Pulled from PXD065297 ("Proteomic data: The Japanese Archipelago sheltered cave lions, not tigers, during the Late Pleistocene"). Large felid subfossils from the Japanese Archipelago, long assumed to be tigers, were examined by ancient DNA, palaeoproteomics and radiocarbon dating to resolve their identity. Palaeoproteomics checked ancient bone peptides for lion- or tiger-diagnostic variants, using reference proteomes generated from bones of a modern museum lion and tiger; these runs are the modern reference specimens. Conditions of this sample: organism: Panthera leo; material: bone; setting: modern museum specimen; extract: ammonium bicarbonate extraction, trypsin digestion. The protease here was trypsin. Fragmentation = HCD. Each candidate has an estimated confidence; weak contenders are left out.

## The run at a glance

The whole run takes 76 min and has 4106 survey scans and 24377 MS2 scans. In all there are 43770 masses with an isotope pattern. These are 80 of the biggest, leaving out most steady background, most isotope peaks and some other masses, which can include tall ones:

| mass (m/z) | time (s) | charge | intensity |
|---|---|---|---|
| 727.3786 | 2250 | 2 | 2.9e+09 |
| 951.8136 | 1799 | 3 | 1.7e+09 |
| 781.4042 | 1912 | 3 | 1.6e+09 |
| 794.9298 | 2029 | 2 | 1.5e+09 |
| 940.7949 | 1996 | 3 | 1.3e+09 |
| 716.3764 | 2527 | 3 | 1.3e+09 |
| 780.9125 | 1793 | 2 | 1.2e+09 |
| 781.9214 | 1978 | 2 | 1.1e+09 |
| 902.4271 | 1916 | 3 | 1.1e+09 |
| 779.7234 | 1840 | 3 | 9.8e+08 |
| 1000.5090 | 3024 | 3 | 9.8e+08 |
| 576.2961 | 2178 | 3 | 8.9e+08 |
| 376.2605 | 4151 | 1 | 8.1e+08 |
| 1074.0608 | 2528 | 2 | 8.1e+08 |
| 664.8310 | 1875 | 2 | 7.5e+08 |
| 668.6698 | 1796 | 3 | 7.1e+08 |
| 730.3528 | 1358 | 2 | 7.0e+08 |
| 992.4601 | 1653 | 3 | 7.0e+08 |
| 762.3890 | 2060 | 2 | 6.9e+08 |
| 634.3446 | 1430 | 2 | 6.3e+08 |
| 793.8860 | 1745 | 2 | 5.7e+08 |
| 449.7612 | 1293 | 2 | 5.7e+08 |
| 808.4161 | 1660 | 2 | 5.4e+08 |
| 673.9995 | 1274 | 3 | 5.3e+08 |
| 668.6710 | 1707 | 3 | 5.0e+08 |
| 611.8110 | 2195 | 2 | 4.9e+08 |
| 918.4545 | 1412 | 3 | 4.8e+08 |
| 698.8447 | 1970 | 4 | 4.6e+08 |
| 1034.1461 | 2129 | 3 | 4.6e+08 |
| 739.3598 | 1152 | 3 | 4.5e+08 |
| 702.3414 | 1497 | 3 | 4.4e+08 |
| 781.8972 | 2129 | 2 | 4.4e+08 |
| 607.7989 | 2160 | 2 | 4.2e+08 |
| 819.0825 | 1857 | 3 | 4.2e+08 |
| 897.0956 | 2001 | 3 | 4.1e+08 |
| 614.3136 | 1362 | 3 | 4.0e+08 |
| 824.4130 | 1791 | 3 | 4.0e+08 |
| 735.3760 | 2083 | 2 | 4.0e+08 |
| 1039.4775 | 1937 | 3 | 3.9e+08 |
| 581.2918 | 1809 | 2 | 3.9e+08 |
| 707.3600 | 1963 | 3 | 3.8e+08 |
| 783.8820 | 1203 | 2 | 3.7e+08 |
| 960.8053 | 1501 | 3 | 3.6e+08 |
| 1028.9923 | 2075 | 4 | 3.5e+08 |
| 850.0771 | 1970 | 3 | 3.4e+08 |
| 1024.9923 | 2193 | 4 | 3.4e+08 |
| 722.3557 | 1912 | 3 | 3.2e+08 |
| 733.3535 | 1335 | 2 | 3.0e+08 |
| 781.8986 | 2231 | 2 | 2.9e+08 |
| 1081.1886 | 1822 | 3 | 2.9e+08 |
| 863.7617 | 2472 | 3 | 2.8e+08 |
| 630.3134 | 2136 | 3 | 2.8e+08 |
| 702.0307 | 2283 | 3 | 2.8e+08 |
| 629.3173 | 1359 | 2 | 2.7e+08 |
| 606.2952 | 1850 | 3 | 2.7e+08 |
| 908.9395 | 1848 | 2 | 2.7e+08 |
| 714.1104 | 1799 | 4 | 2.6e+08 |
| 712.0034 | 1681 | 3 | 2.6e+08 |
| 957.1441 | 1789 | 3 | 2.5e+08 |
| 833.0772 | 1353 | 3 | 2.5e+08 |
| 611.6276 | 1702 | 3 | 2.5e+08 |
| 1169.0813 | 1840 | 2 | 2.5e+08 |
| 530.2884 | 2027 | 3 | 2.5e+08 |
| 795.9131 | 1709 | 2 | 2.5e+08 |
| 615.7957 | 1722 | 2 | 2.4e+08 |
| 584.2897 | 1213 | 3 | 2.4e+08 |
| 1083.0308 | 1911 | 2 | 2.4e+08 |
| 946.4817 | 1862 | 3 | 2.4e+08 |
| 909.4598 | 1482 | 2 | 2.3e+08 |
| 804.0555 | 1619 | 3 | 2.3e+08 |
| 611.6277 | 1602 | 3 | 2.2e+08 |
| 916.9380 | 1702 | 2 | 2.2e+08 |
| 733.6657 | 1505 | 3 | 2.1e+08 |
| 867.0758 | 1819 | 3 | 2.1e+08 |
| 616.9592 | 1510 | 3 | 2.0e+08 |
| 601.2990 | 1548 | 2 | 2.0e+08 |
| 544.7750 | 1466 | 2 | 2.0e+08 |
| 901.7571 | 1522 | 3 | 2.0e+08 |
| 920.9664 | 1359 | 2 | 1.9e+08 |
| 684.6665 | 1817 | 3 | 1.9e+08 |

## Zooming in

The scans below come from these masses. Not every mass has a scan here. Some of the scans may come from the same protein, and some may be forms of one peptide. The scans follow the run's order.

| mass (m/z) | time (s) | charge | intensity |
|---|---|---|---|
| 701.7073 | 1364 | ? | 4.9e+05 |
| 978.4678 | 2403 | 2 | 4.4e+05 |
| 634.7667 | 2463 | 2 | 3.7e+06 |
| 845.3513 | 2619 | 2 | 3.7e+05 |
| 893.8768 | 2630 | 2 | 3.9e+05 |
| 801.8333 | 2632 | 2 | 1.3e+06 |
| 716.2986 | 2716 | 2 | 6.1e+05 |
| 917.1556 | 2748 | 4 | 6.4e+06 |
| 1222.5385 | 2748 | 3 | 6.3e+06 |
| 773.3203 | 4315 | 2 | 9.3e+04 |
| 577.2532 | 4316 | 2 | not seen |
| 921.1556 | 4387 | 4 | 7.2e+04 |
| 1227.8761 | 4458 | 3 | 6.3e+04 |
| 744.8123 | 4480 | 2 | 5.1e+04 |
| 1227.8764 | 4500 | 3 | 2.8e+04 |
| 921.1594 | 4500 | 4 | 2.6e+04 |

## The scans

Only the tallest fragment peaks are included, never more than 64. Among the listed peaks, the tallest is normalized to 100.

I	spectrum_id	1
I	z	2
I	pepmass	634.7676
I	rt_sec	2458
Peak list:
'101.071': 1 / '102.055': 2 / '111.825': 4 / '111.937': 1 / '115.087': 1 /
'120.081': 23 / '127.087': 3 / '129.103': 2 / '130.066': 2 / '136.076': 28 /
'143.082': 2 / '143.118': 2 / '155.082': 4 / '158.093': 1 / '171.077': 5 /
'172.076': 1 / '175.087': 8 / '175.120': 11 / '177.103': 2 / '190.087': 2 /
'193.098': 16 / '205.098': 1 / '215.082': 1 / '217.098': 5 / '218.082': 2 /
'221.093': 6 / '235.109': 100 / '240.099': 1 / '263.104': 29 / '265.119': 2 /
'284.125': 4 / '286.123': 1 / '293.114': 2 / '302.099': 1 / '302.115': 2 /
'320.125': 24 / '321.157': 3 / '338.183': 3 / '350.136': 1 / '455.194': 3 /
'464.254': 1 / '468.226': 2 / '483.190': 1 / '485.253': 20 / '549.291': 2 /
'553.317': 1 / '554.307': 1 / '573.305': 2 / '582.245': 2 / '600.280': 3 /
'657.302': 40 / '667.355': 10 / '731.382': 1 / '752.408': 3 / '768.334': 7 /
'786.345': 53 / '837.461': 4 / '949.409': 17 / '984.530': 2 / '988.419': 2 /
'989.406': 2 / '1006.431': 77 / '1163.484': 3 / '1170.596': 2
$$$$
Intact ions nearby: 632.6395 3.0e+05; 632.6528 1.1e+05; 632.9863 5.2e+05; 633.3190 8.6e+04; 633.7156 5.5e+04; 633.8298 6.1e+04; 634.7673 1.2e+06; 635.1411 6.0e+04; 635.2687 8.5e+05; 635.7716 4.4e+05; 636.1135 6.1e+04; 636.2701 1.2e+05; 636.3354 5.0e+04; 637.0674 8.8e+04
Assignments: 175.12 y(1), 338.18 y(2), 485.25 y(3), 600.28 y(4), 657.30 y(5), 786.35 y(6), 949.41 y(7), 1006.43 y(8), 263.10 b(2), 320.13 b(3), 483.19 b(4), 158.09 y(1)-NH3, 321.16 y(2)-NH3, 468.23 y(3)-NH3, 768.33 y(6)-H2O, 988.42 y(8)-H2O, 989.41 y(8)-NH3, 302.12 b(3)-H2O, 235.11 a(2), 455.19 a(4), 177.10 int(FG-CO), 193.10 int(GY-CO), 205.10 int(FG), 221.09 int(GY), 265.12 int(YE-CO), 293.11 int(YE), 302.10 int(EGD), 350.14 int(GYE), 102.06 imm E, 120.08 imm F, 136.08 imm Y
Candidate peptides:
  DFGYEGDFYR 99%
From: Collagen type I alpha 2 chain (COL1A2, A0A8C8XMR9, Panthera leo)

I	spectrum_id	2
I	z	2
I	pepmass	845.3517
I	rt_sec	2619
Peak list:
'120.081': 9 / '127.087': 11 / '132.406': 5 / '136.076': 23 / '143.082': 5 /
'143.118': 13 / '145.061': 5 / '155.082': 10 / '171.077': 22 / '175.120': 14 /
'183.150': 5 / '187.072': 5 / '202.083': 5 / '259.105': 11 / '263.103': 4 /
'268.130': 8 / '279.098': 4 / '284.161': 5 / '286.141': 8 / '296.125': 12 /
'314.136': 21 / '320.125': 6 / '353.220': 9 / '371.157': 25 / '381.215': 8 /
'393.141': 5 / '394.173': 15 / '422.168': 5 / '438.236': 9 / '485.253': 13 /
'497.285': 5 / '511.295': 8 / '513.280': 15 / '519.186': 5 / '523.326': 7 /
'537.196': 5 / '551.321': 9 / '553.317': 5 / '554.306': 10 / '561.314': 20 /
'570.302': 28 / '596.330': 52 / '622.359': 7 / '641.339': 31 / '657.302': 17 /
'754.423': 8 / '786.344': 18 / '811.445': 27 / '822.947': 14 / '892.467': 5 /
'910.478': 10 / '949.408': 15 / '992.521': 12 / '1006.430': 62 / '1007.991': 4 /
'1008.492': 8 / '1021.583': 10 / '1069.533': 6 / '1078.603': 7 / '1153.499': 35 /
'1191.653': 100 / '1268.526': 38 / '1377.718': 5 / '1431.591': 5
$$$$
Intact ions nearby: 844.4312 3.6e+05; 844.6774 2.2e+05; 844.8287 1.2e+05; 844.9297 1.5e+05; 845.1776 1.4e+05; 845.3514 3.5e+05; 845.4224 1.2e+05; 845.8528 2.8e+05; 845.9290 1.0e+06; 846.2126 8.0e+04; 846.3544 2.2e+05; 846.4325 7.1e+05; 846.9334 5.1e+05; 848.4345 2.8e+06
Relative to scan 1, this peptide measures about 421.17 Da heavier. Recurring here: that scan's y(1), y(3), y(5), y(6), y(7) and y(8).
Assignments: 175.12 y(1), 485.25 y(3), 657.30 y(5), 786.34 y(6), 949.41 y(7), 1006.43 y(8), 1153.50 y(9), 1268.53 y(10), 1431.59 y(11), 145.06 b(2), 202.08 b(3), 259.11 b(4), 422.17 b(5), 537.20 b(6), 519.19 b(6)-H2O, 394.17 a(5), 320.13 int(DFG), 393.14 int(GGYD), 120.08 imm F, 136.08 imm Y
Candidate peptides:
  SGGGYDFGYEGDFYR 99%
From: Collagen type I alpha 2 chain (COL1A2, A0A8C8XMR9, Panthera leo)

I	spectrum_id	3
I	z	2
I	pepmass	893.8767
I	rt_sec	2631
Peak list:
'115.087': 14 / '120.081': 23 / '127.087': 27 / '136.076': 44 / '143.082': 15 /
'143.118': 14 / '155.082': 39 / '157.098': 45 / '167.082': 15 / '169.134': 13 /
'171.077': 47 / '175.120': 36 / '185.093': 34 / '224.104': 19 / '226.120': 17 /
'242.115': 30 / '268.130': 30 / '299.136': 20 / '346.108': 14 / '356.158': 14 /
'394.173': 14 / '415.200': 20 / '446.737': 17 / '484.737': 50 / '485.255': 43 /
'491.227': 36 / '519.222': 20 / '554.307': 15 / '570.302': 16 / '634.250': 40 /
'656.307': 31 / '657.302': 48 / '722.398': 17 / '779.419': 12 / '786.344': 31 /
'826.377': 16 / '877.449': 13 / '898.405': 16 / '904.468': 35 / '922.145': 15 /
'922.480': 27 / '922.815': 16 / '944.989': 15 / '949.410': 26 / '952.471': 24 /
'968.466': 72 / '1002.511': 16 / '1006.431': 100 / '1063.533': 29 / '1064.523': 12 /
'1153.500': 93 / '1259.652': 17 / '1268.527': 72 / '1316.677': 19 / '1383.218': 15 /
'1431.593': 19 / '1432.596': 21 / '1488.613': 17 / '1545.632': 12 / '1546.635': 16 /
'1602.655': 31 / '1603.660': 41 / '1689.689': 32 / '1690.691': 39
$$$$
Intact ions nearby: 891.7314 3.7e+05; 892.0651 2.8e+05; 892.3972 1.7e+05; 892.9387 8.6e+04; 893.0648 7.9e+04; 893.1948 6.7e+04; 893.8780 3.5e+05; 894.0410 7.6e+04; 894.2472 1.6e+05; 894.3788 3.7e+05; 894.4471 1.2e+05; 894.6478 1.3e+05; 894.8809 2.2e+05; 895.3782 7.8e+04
Compared with scan 2, this peptide measures about 97.05 Da heavier. Shared peaks include scan 2's y(3), y(5), y(6), y(7), y(8), y(9), y(10) and y(11). Shifted by that mass: that scan's b(2) to 242.12 (b(3) here), b(3) to 299.14 (b(4) here), b(4) to 356.16 (b(5) here), b(5) to 519.22 (b(6) here), b(6) to 634.25 (b(7) here).
Assignments: 175.12 y(1), 485.26 y(3), 657.30 y(5), 786.34 y(6), 949.41 y(7), 1006.43 y(8), 1153.50 y(9), 1268.53 y(10), 1431.59 y(11), 1488.61 y(12), 1545.63 y(13), 1602.66 y(14), 1689.69 y(15), 185.09 b(2), 242.12 b(3), 299.14 b(4), 356.16 b(5), 519.22 b(6), 634.25 b(7), 167.08 b(2)-H2O, 224.10 b(3)-H2O, 157.10 a(2), 491.23 a(6), 120.08 imm F, 136.08 imm Y, 1432.60 y(11) 13C, 1546.64 y(13) 13C, 1603.66 y(14) 13C, 1690.69 y(15) 13C
Candidate peptides:
  PSGGGYDFGYEGDFYR 99%
From: Collagen type I alpha 2 chain (COL1A2, A0A8C8XMR9, Panthera leo)

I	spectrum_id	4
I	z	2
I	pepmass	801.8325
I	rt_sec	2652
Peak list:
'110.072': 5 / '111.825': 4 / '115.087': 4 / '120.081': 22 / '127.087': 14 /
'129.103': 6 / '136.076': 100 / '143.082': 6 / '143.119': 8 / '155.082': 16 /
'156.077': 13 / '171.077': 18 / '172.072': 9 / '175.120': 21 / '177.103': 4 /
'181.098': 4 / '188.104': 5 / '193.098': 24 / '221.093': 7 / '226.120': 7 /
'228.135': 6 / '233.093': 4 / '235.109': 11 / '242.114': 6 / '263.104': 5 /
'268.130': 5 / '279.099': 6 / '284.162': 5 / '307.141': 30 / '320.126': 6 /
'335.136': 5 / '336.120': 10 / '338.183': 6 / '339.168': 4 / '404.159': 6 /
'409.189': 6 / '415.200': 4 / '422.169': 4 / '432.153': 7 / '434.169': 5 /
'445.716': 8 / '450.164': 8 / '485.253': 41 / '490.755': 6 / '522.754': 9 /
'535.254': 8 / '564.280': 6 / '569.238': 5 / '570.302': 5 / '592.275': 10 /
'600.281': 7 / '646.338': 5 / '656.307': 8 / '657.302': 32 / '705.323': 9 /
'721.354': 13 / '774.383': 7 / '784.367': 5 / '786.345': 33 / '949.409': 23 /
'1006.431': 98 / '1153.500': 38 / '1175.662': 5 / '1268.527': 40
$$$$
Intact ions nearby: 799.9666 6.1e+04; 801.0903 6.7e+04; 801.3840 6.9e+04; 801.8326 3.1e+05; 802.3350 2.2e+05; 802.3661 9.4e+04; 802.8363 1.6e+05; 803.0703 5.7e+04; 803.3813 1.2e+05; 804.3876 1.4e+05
Relative to scan 2, the neutral mass is about 87.04 Da lighter. The peaks in common include that scan's y(1), y(3), y(5), y(6), y(7), y(8), y(9) and y(10). Shifted by that mass: scan 2's b(4) to 172.07 (b(3) here), b(5) to 335.14 (b(4) here), b(6) to 450.16 (b(5) here).
Assignments: 175.12 y(1), 338.18 y(2), 485.25 y(3), 600.28 y(4), 657.30 y(5), 786.35 y(6), 949.41 y(7), 1006.43 y(8), 1153.50 y(9), 1268.53 y(10), 172.07 b(3), 335.14 b(4), 450.16 b(5), 432.15 b(5)-H2O, 307.14 a(4), 422.17 a(5), 193.10 int(GY-CO), 221.09 int(GY), 235.11 int(DF-CO), 263.10 int(DF), 279.10 int(YD), 320.13 int(DFG), 336.12 int(GYD), 120.08 imm F, 136.08 imm Y
Candidate peptides:
  GGGYDFGYEGDFYR 99%
From: Collagen type I alpha 2 chain (COL1A2, A0A8C8XMR9, Panthera leo)

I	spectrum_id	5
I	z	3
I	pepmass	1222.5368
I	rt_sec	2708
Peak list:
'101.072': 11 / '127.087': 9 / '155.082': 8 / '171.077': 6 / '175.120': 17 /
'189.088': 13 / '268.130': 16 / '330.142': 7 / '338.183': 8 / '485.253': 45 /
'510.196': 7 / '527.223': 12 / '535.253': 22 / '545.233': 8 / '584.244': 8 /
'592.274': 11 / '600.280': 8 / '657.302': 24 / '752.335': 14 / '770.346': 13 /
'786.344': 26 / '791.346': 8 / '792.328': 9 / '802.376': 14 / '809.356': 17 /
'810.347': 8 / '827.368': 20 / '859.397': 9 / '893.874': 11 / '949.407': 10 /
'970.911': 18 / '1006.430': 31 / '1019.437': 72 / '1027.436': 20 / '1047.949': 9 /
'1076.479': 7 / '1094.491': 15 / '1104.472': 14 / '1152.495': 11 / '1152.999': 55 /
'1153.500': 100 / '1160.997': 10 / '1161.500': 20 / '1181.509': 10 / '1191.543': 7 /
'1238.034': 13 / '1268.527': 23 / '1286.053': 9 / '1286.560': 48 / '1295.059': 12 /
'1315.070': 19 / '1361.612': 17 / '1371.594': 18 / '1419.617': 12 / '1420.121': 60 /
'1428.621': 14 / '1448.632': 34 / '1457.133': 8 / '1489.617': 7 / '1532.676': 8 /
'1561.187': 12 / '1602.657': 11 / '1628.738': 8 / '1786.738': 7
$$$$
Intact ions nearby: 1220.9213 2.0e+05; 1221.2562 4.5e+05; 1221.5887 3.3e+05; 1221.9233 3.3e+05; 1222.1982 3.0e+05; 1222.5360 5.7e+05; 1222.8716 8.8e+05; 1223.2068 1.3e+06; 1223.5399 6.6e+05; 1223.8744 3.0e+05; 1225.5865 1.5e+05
Relative to scan 3, this peptide measures about 1878.85 Da heavier. The peaks in common include that scan's y(3), y(5), y(6), y(7), y(8), y(9), y(10) and y(14).
Assignments: 175.12 y(1), 338.18 y(2), 485.25 y(3), 600.28 y(4), 657.30 y(5), 786.34 y(6), 949.41 y(7), 1006.43 y(8), 1153.50 y(9), 1268.53 y(10), 1602.66 y(14), 1786.74 y(16), 893.87 y(16)²⁺, 970.91 y(18)²⁺, 1019.44 y(19)²⁺, 1047.95 y(20)²⁺, 1104.47 y(21)²⁺, 1153.00 y(22)²⁺, 1181.51 y(23)²⁺, 1238.03 y(24)²⁺, 1286.56 y(25)²⁺, 1315.07 y(26)²⁺, 1371.59 y(27)²⁺, 1420.12 y(28)²⁺, 1448.63 y(29)²⁺, 1532.68 y(31)²⁺, 1561.19 y(32)²⁺, 330.14 b(4), 545.23 b(6), 770.35 b(9), 827.37 b(10), 1094.49 b(13), 1191.54 b(14), 1361.61 b(16), 1628.74 b(19), 527.22 b(6)-H2O, 584.24 b(7)-H2O, 752.34 b(9)-H2O, 809.36 b(10)-H2O, 810.35 b(10)-NH3, 1076.48 b(13)-H2O, 127.09 int(GP-CO), 155.08 int(GP), 171.08 int(P[Oxidation]G), 268.13 int(GPP[Oxidation]), 535.25 int(PP[Oxidation]GPP[Oxidation]G), 101.07 imm Q
Candidate peptides:
  GSQGSQGPAGPP[Oxidation]GPP[Oxidation]GPP[Oxidation]GPPGPSGGGYDFGYEGDFYR 85%
From: Collagen type I alpha 2 chain (COL1A2, A0A8C8XMR9, Panthera leo)

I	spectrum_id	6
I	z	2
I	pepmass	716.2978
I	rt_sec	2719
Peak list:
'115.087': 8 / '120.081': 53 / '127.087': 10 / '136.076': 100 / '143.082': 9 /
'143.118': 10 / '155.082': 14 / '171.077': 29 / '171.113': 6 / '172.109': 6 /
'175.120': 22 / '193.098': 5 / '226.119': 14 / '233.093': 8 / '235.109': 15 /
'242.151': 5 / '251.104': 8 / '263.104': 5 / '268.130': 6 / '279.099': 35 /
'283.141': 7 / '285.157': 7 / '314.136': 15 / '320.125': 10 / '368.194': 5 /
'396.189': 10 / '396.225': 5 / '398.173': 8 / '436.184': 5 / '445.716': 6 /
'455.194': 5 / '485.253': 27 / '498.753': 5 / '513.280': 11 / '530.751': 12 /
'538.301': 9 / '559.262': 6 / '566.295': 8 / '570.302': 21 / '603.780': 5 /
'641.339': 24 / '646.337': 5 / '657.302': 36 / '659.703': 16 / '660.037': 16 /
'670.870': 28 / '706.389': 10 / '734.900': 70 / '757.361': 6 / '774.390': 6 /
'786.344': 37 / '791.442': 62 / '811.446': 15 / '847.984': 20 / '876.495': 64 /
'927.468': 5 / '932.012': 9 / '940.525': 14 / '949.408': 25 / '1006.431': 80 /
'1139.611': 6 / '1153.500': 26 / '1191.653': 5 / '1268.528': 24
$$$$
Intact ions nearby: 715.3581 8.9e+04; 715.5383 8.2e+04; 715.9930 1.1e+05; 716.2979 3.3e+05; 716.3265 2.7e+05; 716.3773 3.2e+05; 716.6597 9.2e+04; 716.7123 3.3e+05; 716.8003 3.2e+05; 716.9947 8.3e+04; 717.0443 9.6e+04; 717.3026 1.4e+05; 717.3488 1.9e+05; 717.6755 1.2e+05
Relative to scan 1, this peptide measures about 163.06 Da heavier. Recurring here: scan 1's y(1), y(3), y(5), y(6), y(7) and y(8).
Assignments: 175.12 y(1), 485.25 y(3), 657.30 y(5), 786.34 y(6), 949.41 y(7), 1006.43 y(8), 1153.50 y(9), 1268.53 y(10), 279.10 b(2), 251.10 a(2), 398.17 a(3), 235.11 int(DF-CO), 263.10 int(DF), 320.13 int(DFG), 120.08 imm F, 136.08 imm Y
Candidate peptides:
  YDFGYEGDFYR 99%
From: Collagen type I alpha 2 chain (COL1A2, A0A8C8XMR9, Panthera leo)

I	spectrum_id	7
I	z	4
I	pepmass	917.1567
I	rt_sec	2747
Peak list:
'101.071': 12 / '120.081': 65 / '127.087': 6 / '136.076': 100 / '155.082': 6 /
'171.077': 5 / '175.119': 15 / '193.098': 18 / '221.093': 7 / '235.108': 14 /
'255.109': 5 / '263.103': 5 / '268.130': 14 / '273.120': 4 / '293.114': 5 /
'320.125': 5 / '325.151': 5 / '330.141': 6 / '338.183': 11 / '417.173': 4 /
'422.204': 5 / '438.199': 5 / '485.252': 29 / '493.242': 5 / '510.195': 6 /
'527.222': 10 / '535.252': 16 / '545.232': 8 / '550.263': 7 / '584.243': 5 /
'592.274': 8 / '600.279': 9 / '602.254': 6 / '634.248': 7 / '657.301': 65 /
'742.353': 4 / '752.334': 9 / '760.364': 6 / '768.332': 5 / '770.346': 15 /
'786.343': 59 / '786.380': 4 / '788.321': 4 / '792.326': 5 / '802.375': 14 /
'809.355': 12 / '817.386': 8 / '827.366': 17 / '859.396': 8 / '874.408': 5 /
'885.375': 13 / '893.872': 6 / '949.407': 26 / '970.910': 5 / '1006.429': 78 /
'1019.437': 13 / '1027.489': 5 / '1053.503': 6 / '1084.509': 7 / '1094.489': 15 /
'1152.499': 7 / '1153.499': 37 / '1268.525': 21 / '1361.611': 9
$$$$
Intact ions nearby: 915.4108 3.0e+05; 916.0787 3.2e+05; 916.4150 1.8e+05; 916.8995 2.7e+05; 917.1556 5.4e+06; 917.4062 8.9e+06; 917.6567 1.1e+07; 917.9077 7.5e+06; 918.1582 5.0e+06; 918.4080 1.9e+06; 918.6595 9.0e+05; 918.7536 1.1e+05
Same neutral mass as scan 5, at another charge. Shared peaks include scan 5's y(6), y(7), y(8), y(9), y(10), y(16)²⁺, y(18)²⁺ and y(19)²⁺.
Assignments: 175.12 y(1), 338.18 y(2), 485.25 y(3), 600.28 y(4), 657.30 y(5), 786.34 y(6), 949.41 y(7), 1006.43 y(8), 1153.50 y(9), 1268.53 y(10), 893.87 y(16)²⁺, 970.91 y(18)²⁺, 1019.44 y(19)²⁺, 273.12 b(3), 330.14 b(4), 417.17 b(5), 545.23 b(6), 602.25 b(7), 770.35 b(9), 827.37 b(10), 1094.49 b(13), 1361.61 b(16), 768.33 y(6)-H2O, 255.11 b(3)-H2O, 527.22 b(6)-H2O, 584.24 b(7)-H2O, 752.33 b(9)-H2O, 809.36 b(10)-H2O, 742.35 a(9), 127.09 int(GP-CO), 155.08 int(GP), 171.08 int(P[Oxidation]G), 193.10 int(GY-CO), 221.09 int(GY), 235.11 int(DF-CO), 263.10 int(DF), 268.13 int(GPP[Oxidation]), 293.11 int(YE), 320.13 int(DFG), 325.15 int(GPP[Oxidation]G), 422.20 int(P[Oxidation]GPPG), 438.20 int(P[Oxidation]GPP[Oxidation]G), 493.24 int(PAGPP[Oxidation]G), 535.25 int(PP[Oxidation]GPP[Oxidation]G), 101.07 imm Q, 120.08 imm F, 136.08 imm Y
Candidate peptides:
  GSQGSQGPAGPP[Oxidation]GPP[Oxidation]GPP[Oxidation]GPPGPSGGGYDFGYEGDFYR 60%
From: Collagen type I alpha 2 chain (COL1A2, A0A8C8XMR9, Panthera leo), if the peptide is right

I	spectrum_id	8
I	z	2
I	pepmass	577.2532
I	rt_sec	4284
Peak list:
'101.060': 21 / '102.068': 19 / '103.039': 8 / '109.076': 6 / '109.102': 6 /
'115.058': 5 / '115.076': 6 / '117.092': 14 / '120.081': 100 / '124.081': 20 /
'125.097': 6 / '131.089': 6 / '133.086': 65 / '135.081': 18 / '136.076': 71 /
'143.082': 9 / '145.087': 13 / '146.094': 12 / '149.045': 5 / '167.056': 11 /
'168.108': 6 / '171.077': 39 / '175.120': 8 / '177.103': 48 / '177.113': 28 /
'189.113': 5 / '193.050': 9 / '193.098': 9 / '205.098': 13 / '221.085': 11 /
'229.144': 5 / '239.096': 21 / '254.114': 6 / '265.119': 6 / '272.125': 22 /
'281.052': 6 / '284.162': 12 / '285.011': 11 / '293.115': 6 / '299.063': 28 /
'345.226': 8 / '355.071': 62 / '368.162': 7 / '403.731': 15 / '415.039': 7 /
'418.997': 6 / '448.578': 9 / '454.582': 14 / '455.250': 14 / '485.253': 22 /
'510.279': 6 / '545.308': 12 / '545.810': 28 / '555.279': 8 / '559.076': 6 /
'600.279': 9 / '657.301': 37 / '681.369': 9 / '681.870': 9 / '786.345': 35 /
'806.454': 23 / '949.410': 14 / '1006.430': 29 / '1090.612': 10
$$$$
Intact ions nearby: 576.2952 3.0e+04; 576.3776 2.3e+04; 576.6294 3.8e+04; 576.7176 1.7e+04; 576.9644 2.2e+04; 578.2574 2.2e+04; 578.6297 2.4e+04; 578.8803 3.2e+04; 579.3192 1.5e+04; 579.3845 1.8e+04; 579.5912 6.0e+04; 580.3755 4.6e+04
Relative to scan 1, the neutral mass is about 115.03 Da lighter. Shared peaks include scan 1's y(1), y(3), y(4), y(5), y(6), y(7) and y(8). Moved by the same mass: that scan's b(3) to 205.10 (b(2) here), b(4) to 368.16 (b(3) here).
Assignments: 175.12 y(1), 485.25 y(3), 600.28 y(4), 657.30 y(5), 786.35 y(6), 949.41 y(7), 1006.43 y(8), 205.10 b(2), 368.16 b(3), 177.10 a(2), 120.08 imm F, 136.08 imm Y
Candidate peptides:
  FGYEGDFYR 99%
From: Collagen type I alpha 2 chain (COL1A2, A0A8C8XMR9, Panthera leo)

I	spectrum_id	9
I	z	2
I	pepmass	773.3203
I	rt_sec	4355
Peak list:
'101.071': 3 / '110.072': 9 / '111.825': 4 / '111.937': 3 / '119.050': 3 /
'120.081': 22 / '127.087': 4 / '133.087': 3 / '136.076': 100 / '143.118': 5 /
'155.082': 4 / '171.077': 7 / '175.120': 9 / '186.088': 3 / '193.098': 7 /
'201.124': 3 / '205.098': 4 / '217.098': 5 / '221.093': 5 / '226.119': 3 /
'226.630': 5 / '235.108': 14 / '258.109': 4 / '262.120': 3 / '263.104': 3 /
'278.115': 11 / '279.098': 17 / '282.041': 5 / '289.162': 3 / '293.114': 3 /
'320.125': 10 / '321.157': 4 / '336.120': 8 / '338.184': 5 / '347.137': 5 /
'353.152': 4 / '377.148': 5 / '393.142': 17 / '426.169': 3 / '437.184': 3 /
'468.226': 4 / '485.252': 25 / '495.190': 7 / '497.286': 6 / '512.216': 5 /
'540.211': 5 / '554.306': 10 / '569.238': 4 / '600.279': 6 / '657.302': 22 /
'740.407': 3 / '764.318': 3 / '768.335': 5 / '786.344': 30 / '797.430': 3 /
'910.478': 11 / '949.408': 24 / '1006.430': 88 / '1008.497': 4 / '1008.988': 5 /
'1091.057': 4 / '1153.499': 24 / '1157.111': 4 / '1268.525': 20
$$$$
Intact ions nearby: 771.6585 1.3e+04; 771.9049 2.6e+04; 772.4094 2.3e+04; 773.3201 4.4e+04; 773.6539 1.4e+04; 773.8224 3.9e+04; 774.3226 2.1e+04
Compared with scan 4, the neutral mass is about 57.02 Da lighter. Recurring here: that scan's y(3), y(4), y(5), y(6), y(7), y(8), y(9) and y(10). Shifted by that mass: scan 4's b(4) to 278.12 (b(3) here), b(5) to 393.14 (b(4) here).
Assignments: 175.12 y(1), 338.18 y(2), 485.25 y(3), 600.28 y(4), 657.30 y(5), 786.34 y(6), 949.41 y(7), 1006.43 y(8), 1153.50 y(9), 1268.53 y(10), 278.12 b(3), 393.14 b(4), 540.21 b(5), 321.16 y(2)-NH3, 468.23 y(3)-NH3, 768.34 y(6)-H2O, 512.22 a(5), 764.32 precursor-H2O²⁺, 193.10 int(GY-CO), 205.10 int(FG), 221.09 int(GY), 235.11 int(DF-CO), 263.10 int(DF), 279.10 int(YD), 293.11 int(YE), 320.13 int(DFG), 336.12 int(GYD), 426.17 int(YDF), 120.08 imm F, 136.08 imm Y
Candidate peptides:
  GGYDFGYEGDFYR 99%
From: Collagen type I alpha 2 chain (COL1A2, A0A8C8XMR9, Panthera leo)

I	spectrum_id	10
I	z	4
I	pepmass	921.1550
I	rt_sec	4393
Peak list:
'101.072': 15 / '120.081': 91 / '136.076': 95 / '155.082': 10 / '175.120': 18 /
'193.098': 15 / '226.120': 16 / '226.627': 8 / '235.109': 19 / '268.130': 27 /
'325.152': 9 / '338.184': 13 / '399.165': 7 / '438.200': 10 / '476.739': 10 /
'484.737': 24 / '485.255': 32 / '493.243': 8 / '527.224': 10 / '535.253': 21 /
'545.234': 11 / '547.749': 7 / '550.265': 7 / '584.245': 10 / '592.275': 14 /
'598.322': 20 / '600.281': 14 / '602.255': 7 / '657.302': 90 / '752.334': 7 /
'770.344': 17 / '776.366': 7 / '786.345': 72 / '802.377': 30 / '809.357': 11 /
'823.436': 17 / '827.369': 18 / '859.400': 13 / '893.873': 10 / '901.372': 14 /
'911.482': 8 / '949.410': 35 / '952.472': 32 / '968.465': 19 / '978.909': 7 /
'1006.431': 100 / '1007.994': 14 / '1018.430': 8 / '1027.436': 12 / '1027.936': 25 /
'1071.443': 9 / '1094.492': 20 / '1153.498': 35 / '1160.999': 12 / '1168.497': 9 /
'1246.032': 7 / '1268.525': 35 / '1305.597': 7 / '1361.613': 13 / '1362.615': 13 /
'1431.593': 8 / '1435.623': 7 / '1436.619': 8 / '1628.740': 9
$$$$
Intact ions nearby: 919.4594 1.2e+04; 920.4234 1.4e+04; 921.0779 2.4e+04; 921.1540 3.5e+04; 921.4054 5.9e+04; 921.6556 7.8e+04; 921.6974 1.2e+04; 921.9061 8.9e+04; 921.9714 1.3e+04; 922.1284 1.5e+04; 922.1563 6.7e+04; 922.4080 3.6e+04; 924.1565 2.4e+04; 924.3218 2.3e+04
Compared with scan 5, this peptide measures about 16.00 Da heavier. The peaks in common include scan 5's y(4), y(5), y(6), y(7), y(8), y(9), y(10) and y(16)²⁺. Shifted by that mass, divided by the ion's charge: that scan's y(18)²⁺ to 978.91, y(19)²⁺ to 1027.44, y(22)²⁺ to 1161.00, y(24)²⁺ to 1246.03.
Assignments: 175.12 y(1), 338.18 y(2), 485.26 y(3), 600.28 y(4), 657.30 y(5), 786.35 y(6), 949.41 y(7), 1006.43 y(8), 1153.50 y(9), 1268.53 y(10), 1431.59 y(11), 893.87 y(16)²⁺, 978.91 y(18)²⁺, 1027.44 y(19)²⁺, 1161.00 y(22)²⁺, 1246.03 y(24)²⁺, 545.23 b(6), 602.26 b(7), 770.34 b(9), 827.37 b(10), 1094.49 b(13), 1361.61 b(16), 1628.74 b(19), 1018.43 y(19)-H2O²⁺, 399.17 b(5)-H2O, 527.22 b(6)-H2O, 584.25 b(7)-H2O, 752.33 b(9)-H2O, 809.36 b(10)-H2O, 155.08 int(GP), 226.12 int(GPA), 268.13 int(GPP[Oxidation]), 325.15 int(GPP[Oxidation]G), 438.20 int(P[Oxidation]GPP[Oxidation]G), 493.24 int(PAGPP[Oxidation]G), 535.25 int(PP[Oxidation]GPP[Oxidation]G), 101.07 imm Q, 120.08 imm F, 136.08 imm Y, 1027.94 y(19)²⁺ 13C, 1362.62 b(16) 13C
Candidate peptides:
  GSQGSQGPAGPP[Oxidation]GPP[Oxidation]GPP[Oxidation]GPP[Oxidation]GPSGGGYDFGYEGDFYR 65%
From: Collagen type I alpha 2 chain (COL1A2, A0A8C8XMR9, Panthera leo), if the peptide is right

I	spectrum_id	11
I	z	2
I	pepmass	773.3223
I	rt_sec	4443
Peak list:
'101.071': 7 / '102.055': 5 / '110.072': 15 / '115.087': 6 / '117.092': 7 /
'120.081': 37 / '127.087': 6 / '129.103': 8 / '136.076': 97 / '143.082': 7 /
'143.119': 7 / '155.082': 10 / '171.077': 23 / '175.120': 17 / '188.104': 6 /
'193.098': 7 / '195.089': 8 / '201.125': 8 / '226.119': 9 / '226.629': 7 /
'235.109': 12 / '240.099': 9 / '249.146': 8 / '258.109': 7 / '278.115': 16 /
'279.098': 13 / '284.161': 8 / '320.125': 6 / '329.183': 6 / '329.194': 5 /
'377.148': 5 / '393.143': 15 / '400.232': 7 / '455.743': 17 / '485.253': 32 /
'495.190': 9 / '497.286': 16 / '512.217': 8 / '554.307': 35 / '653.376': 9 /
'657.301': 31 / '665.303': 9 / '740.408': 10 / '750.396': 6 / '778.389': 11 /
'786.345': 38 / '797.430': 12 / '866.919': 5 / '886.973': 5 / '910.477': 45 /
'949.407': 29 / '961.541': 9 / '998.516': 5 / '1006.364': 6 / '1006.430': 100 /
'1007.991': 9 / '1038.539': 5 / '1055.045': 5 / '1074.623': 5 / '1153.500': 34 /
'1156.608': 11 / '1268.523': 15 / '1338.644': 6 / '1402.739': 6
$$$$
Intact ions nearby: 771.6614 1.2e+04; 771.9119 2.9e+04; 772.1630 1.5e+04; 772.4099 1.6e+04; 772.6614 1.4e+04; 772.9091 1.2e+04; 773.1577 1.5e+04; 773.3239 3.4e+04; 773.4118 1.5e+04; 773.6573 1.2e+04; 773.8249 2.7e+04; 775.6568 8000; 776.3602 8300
Same precursor as scan 9. Shared peaks include that scan's y(1), y(3), y(5), y(6), y(7), y(8), y(9) and y(10).
Assignments: 175.12 y(1), 485.25 y(3), 657.30 y(5), 786.35 y(6), 949.41 y(7), 1006.43 y(8), 1153.50 y(9), 1268.52 y(10), 278.12 b(3), 393.14 b(4), 279.10 int(YD), 320.13 int(DFG), 102.06 imm E, 120.08 imm F, 136.08 imm Y
Candidate peptides:
  GGYDFGYEGDFYR 99%
From: Collagen type I alpha 2 chain (COL1A2, A0A8C8XMR9, Panthera leo)

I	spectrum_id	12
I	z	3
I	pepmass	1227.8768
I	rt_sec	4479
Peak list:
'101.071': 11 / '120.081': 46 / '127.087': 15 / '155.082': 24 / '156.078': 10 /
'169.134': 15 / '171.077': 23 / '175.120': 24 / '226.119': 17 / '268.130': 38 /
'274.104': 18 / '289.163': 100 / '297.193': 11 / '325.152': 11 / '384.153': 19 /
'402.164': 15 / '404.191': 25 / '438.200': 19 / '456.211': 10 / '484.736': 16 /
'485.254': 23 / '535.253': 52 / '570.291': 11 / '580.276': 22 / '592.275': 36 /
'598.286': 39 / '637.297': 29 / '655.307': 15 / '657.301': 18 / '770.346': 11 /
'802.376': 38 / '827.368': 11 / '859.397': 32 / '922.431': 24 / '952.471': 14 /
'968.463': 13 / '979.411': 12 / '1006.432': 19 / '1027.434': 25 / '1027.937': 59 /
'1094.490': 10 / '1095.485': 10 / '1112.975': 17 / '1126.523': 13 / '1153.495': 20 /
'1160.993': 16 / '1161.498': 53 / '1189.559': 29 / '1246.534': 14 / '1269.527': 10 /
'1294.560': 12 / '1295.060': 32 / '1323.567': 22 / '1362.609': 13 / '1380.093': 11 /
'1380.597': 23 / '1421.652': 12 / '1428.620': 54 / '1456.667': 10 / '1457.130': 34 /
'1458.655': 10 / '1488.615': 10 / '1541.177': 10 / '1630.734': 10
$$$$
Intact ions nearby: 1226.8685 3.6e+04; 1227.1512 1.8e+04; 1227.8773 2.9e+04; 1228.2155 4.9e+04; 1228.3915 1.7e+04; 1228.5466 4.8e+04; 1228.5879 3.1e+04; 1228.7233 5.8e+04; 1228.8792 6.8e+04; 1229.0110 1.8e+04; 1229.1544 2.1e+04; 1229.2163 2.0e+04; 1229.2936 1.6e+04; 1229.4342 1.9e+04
Assignments: 175.12 y(1), 485.25 y(3), 657.30 y(5), 1006.43 y(8), 1153.50 y(9), 1488.62 y(12), 1027.43 y(19)²⁺, 1160.99 y(22)²⁺, 1294.56 y(25)²⁺, 770.35 b(9), 827.37 b(10), 1094.49 b(13), 1458.66 b(17), 101.07 imm Q, 120.08 imm F, 1027.94 y(19)²⁺ 13C, 1095.49 b(13) 13C, 1295.06 y(25)²⁺ 13C
Candidate peptides:
  GSQGSQGPAGP[Oxidation]PGPP[Oxidation]GPP[Oxidation]GP[Oxidation]PGPSGGGYDFGYEGDFYR 10%
  GSQGSQGPAGPP[Oxidation]GP[Oxidation]PGPP[Oxidation]GP[Oxidation]PGPSGGGYDFGYEGDFYR 10%
  GSQGSQGPAGP[Oxidation]PGP[Oxidation]PGPP[Oxidation]GPP[Oxidation]GPSGGGYDFGYEGDFYR 10%
Too few site-determining ions to place the modification firmly.
From: Collagen type I alpha 2 chain (COL1A2, A0A8C8XMR9, Panthera leo), if the peptide is right

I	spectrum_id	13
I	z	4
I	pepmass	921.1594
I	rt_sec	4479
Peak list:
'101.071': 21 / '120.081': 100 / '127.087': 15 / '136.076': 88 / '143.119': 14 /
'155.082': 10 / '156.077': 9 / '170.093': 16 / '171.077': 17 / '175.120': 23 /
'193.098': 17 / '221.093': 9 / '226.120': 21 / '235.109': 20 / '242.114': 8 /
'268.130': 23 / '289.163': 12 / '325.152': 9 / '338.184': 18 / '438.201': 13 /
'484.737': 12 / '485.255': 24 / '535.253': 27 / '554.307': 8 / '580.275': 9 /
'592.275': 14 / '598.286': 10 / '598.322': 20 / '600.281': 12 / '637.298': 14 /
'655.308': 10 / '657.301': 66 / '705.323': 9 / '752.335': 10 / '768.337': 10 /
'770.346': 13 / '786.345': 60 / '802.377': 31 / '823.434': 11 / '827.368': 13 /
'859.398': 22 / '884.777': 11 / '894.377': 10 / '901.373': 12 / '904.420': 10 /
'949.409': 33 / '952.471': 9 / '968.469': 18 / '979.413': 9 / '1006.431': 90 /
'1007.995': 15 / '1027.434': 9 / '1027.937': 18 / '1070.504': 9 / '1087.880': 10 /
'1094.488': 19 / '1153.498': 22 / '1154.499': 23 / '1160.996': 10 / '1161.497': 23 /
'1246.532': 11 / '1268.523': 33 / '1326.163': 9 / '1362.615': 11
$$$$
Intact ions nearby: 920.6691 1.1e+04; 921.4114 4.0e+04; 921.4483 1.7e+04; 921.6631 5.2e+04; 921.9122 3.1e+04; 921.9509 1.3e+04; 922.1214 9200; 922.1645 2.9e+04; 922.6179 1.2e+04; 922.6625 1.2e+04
Assignments: 175.12 y(1), 338.18 y(2), 485.26 y(3), 600.28 y(4), 657.30 y(5), 786.35 y(6), 949.41 y(7), 1006.43 y(8), 1153.50 y(9), 1268.52 y(10), 1027.43 y(19)²⁺, 1161.00 y(22)²⁺, 770.35 b(9), 827.37 b(10), 1094.49 b(13), 768.34 y(6)-H2O, 752.34 b(9)-H2O, 127.09 int(GP-CO), 155.08 int(GP), 171.08 int(P[Oxidation]G), 193.10 int(GY-CO), 221.09 int(GY), 226.12 int(GPA), 242.11 int(GPS), 268.13 int(GPP[Oxidation]), 325.15 int(GPP[Oxidation]G), 438.20 int(P[Oxidation]GP[Oxidation]PG), 535.25 int(PP[Oxidation]GP[Oxidation]PG), 101.07 imm Q, 120.08 imm F, 136.08 imm Y, 1027.94 y(19)²⁺ 13C, 1154.50 y(9) 13C, 1161.50 y(22)²⁺ 13C
Candidate peptides:
  GSQGSQGPAGPP[Oxidation]GP[Oxidation]PGP[Oxidation]PGPP[Oxidation]GPSGGGYDFGYEGDFYR 35%
From: Collagen type I alpha 2 chain (COL1A2, A0A8C8XMR9, Panthera leo), if the peptide is right

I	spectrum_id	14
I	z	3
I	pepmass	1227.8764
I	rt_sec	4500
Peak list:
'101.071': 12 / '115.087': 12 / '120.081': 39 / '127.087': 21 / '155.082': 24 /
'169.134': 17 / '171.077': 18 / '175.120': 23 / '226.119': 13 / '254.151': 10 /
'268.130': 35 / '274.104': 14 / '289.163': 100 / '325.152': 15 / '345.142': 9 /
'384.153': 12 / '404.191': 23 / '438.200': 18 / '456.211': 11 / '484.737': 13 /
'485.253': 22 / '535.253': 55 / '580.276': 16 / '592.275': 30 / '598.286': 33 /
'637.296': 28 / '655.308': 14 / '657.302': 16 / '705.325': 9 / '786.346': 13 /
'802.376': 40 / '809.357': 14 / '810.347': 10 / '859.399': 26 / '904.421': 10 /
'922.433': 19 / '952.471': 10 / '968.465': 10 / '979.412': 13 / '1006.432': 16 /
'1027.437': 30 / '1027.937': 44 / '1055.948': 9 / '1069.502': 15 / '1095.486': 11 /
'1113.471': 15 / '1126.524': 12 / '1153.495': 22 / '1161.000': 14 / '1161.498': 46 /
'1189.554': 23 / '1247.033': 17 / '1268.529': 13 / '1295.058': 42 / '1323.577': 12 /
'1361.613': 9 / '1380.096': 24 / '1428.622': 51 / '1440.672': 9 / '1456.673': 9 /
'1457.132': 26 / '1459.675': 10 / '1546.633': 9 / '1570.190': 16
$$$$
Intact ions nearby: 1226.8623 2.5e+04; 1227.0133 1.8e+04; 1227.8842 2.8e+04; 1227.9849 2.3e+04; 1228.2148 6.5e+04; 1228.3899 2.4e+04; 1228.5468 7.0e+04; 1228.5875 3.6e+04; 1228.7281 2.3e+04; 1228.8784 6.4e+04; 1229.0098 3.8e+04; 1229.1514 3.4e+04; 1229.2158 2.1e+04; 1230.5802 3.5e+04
Assignments: 175.12 y(1), 485.25 y(3), 657.30 y(5), 786.35 y(6), 1006.43 y(8), 1153.50 y(9), 1268.53 y(10), 1027.44 y(19)²⁺, 1055.95 y(20)²⁺, 1161.00 y(22)²⁺, 1361.61 b(16), 809.36 b(10)-H2O, 810.35 b(10)-NH3, 101.07 imm Q, 120.08 imm F, 1027.94 y(19)²⁺ 13C
Candidate peptides:
  GSQGSQGPAGPP[Oxidation]GPP[Oxidation]GPP[Oxidation]GP[Oxidation]PGPSGGGYDFGYEGDFYR 15%
  GSQGSQGPAGPP[Oxidation]GP[Oxidation]PGPP[Oxidation]GPP[Oxidation]GPSGGGYDFGYEGDFYR 15%
Too few site-determining ions to place the modification firmly.
From: Collagen type I alpha 2 chain (COL1A2, A0A8C8XMR9, Panthera leo), if the peptide is right

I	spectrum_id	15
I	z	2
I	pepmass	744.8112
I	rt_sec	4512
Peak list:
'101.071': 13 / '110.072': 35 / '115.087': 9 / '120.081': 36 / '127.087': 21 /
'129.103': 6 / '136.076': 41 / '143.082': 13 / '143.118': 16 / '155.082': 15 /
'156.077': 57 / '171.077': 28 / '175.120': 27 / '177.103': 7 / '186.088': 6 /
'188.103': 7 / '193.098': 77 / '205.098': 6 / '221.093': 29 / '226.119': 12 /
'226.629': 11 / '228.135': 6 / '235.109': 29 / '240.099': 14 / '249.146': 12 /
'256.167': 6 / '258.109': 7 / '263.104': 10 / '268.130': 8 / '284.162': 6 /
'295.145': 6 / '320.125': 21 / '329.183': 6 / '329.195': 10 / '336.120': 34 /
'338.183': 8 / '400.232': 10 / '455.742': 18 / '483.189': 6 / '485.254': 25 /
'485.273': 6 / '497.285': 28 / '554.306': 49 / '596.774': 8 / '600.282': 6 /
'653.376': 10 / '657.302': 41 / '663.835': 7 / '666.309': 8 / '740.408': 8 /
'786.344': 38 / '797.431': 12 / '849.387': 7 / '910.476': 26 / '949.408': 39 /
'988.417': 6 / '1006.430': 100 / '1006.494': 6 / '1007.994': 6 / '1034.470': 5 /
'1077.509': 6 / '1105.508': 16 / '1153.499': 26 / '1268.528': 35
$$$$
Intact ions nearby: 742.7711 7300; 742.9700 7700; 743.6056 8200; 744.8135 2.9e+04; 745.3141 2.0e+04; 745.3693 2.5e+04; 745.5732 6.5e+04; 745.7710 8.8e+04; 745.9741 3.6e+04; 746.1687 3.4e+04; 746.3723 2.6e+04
Relative to scan 9, this peptide measures about 57.02 Da lighter. The peaks in common include that scan's y(3), y(4), y(5), y(6), y(7), y(8), y(9) and y(10). Moved by the same mass: scan 9's b(3) to 221.09 (b(2) here), b(4) to 336.12 (b(3) here), b(5) to 483.19 (b(4) here).
Assignments: 175.12 y(1), 338.18 y(2), 485.25 y(3), 600.28 y(4), 657.30 y(5), 786.34 y(6), 949.41 y(7), 1006.43 y(8), 1153.50 y(9), 1268.53 y(10), 221.09 b(2), 336.12 b(3), 483.19 b(4), 988.42 y(8)-H2O, 193.10 a(2), 177.10 int(FG-CO), 205.10 int(FG), 235.11 int(DF-CO), 263.10 int(DF), 320.13 int(DFG), 120.08 imm F, 136.08 imm Y
Candidate peptides:
  GYDFGYEGDFYR 99%
From: Collagen type I alpha 2 chain (COL1A2, A0A8C8XMR9, Panthera leo)

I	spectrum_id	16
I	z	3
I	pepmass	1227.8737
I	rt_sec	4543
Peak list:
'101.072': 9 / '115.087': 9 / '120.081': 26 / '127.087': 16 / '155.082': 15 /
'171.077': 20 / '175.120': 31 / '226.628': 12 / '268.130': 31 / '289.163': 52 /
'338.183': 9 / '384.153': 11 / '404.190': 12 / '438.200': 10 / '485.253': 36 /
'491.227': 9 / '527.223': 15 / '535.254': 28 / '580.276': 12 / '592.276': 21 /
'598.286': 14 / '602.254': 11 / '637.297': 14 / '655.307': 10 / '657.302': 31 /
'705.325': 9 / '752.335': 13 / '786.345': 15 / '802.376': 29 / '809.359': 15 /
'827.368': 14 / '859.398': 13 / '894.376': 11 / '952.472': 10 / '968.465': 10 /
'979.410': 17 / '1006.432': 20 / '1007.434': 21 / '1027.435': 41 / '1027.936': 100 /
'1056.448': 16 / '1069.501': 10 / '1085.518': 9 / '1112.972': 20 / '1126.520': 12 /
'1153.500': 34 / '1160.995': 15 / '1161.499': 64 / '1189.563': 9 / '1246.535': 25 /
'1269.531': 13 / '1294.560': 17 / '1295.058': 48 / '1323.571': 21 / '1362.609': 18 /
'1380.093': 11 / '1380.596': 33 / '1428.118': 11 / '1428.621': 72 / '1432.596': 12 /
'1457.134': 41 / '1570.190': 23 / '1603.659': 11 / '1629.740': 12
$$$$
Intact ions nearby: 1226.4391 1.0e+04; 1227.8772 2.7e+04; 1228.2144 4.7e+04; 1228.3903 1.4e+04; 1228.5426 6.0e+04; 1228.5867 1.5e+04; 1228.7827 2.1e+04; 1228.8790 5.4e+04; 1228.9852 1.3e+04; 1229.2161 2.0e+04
Assignments: 175.12 y(1), 338.18 y(2), 485.25 y(3), 657.30 y(5), 786.35 y(6), 1006.43 y(8), 1153.50 y(9), 1027.44 y(19)²⁺, 1161.00 y(22)²⁺, 1294.56 y(25)²⁺, 1428.12 y(28)²⁺, 602.25 b(7), 827.37 b(10), 527.22 b(6)-H2O, 752.34 b(9)-H2O, 809.36 b(10)-H2O, 268.13 int(GPP[Oxidation]), 438.20 int(P[Oxidation]GPP[Oxidation]G), 535.25 int(PP[Oxidation]GPP[Oxidation]G), 101.07 imm Q, 120.08 imm F, 1007.43 y(8) 13C, 1027.94 y(19)²⁺ 13C, 1295.06 y(25)²⁺ 13C
Candidate peptides:
  GSQGSQGPAGPP[Oxidation]GPP[Oxidation]GP[Oxidation]PGP[Oxidation]PGPSGGGYDFGYEGDFYR 35%
From: Collagen type I alpha 2 chain (COL1A2, A0A8C8XMR9, Panthera leo), if the peptide is right

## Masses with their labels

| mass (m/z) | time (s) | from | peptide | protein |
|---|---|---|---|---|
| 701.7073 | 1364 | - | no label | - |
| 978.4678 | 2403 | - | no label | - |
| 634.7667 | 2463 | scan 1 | DFGYEGDFYR | COL1A2 |
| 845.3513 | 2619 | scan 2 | SGGGYDFGYEGDFYR | COL1A2 |
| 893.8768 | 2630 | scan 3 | PSGGGYDFGYEGDFYR | COL1A2 |
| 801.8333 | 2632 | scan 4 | GGGYDFGYEGDFYR | COL1A2 |
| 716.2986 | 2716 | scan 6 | YDFGYEGDFYR | COL1A2 |
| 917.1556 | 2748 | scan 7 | GSQGSQGPAGPP[Oxidation]GPP[Oxidation]GPP[Oxidation]GPPGPSGGGYDFGYEGDFYR (uncertain) | COL1A2, if the peptide is right |
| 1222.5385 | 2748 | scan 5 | GSQGSQGPAGPP[Oxidation]GPP[Oxidation]GPP[Oxidation]GPPGPSGGGYDFGYEGDFYR | COL1A2 |
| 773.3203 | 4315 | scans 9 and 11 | GGYDFGYEGDFYR | COL1A2 |
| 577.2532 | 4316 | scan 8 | FGYEGDFYR | COL1A2 |
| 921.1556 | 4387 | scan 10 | GSQGSQGPAGPP[Oxidation]GPP[Oxidation]GPP[Oxidation]GPP[Oxidation]GPSGGGYDFGYEGDFYR (uncertain) | COL1A2, if the peptide is right |
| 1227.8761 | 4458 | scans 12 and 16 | GSQGSQGPAGPP[Oxidation]GPP[Oxidation]GP[Oxidation]PGP[Oxidation]PGPSGGGYDFGYEGDFYR (only a guess) | COL1A2, if the peptide is right |
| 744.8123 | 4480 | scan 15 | GYDFGYEGDFYR | COL1A2 |
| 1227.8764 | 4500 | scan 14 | GSQGSQGPAGPP[Oxidation]GPP[Oxidation]GPP[Oxidation]GP[Oxidation]PGPSGGGYDFGYEGDFYR (only a guess) | COL1A2, if the peptide is right |
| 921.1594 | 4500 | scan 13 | GSQGSQGPAGPP[Oxidation]GP[Oxidation]PGP[Oxidation]PGPP[Oxidation]GPSGGGYDFGYEGDFYR (only a guess) | COL1A2, if the peptide is right |

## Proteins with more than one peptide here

- Scans 1, 2, 3, 4, 5, 6, 8, 9, 11 and 15: 9 peptides of Collagen type I alpha 2 chain (COL1A2, A0A8C8XMR9, Panthera leo). These scans cover residues 1082-1119 of its 1367 residues. Scans 7, 10, 12, 13, 14 and 16 may belong here too.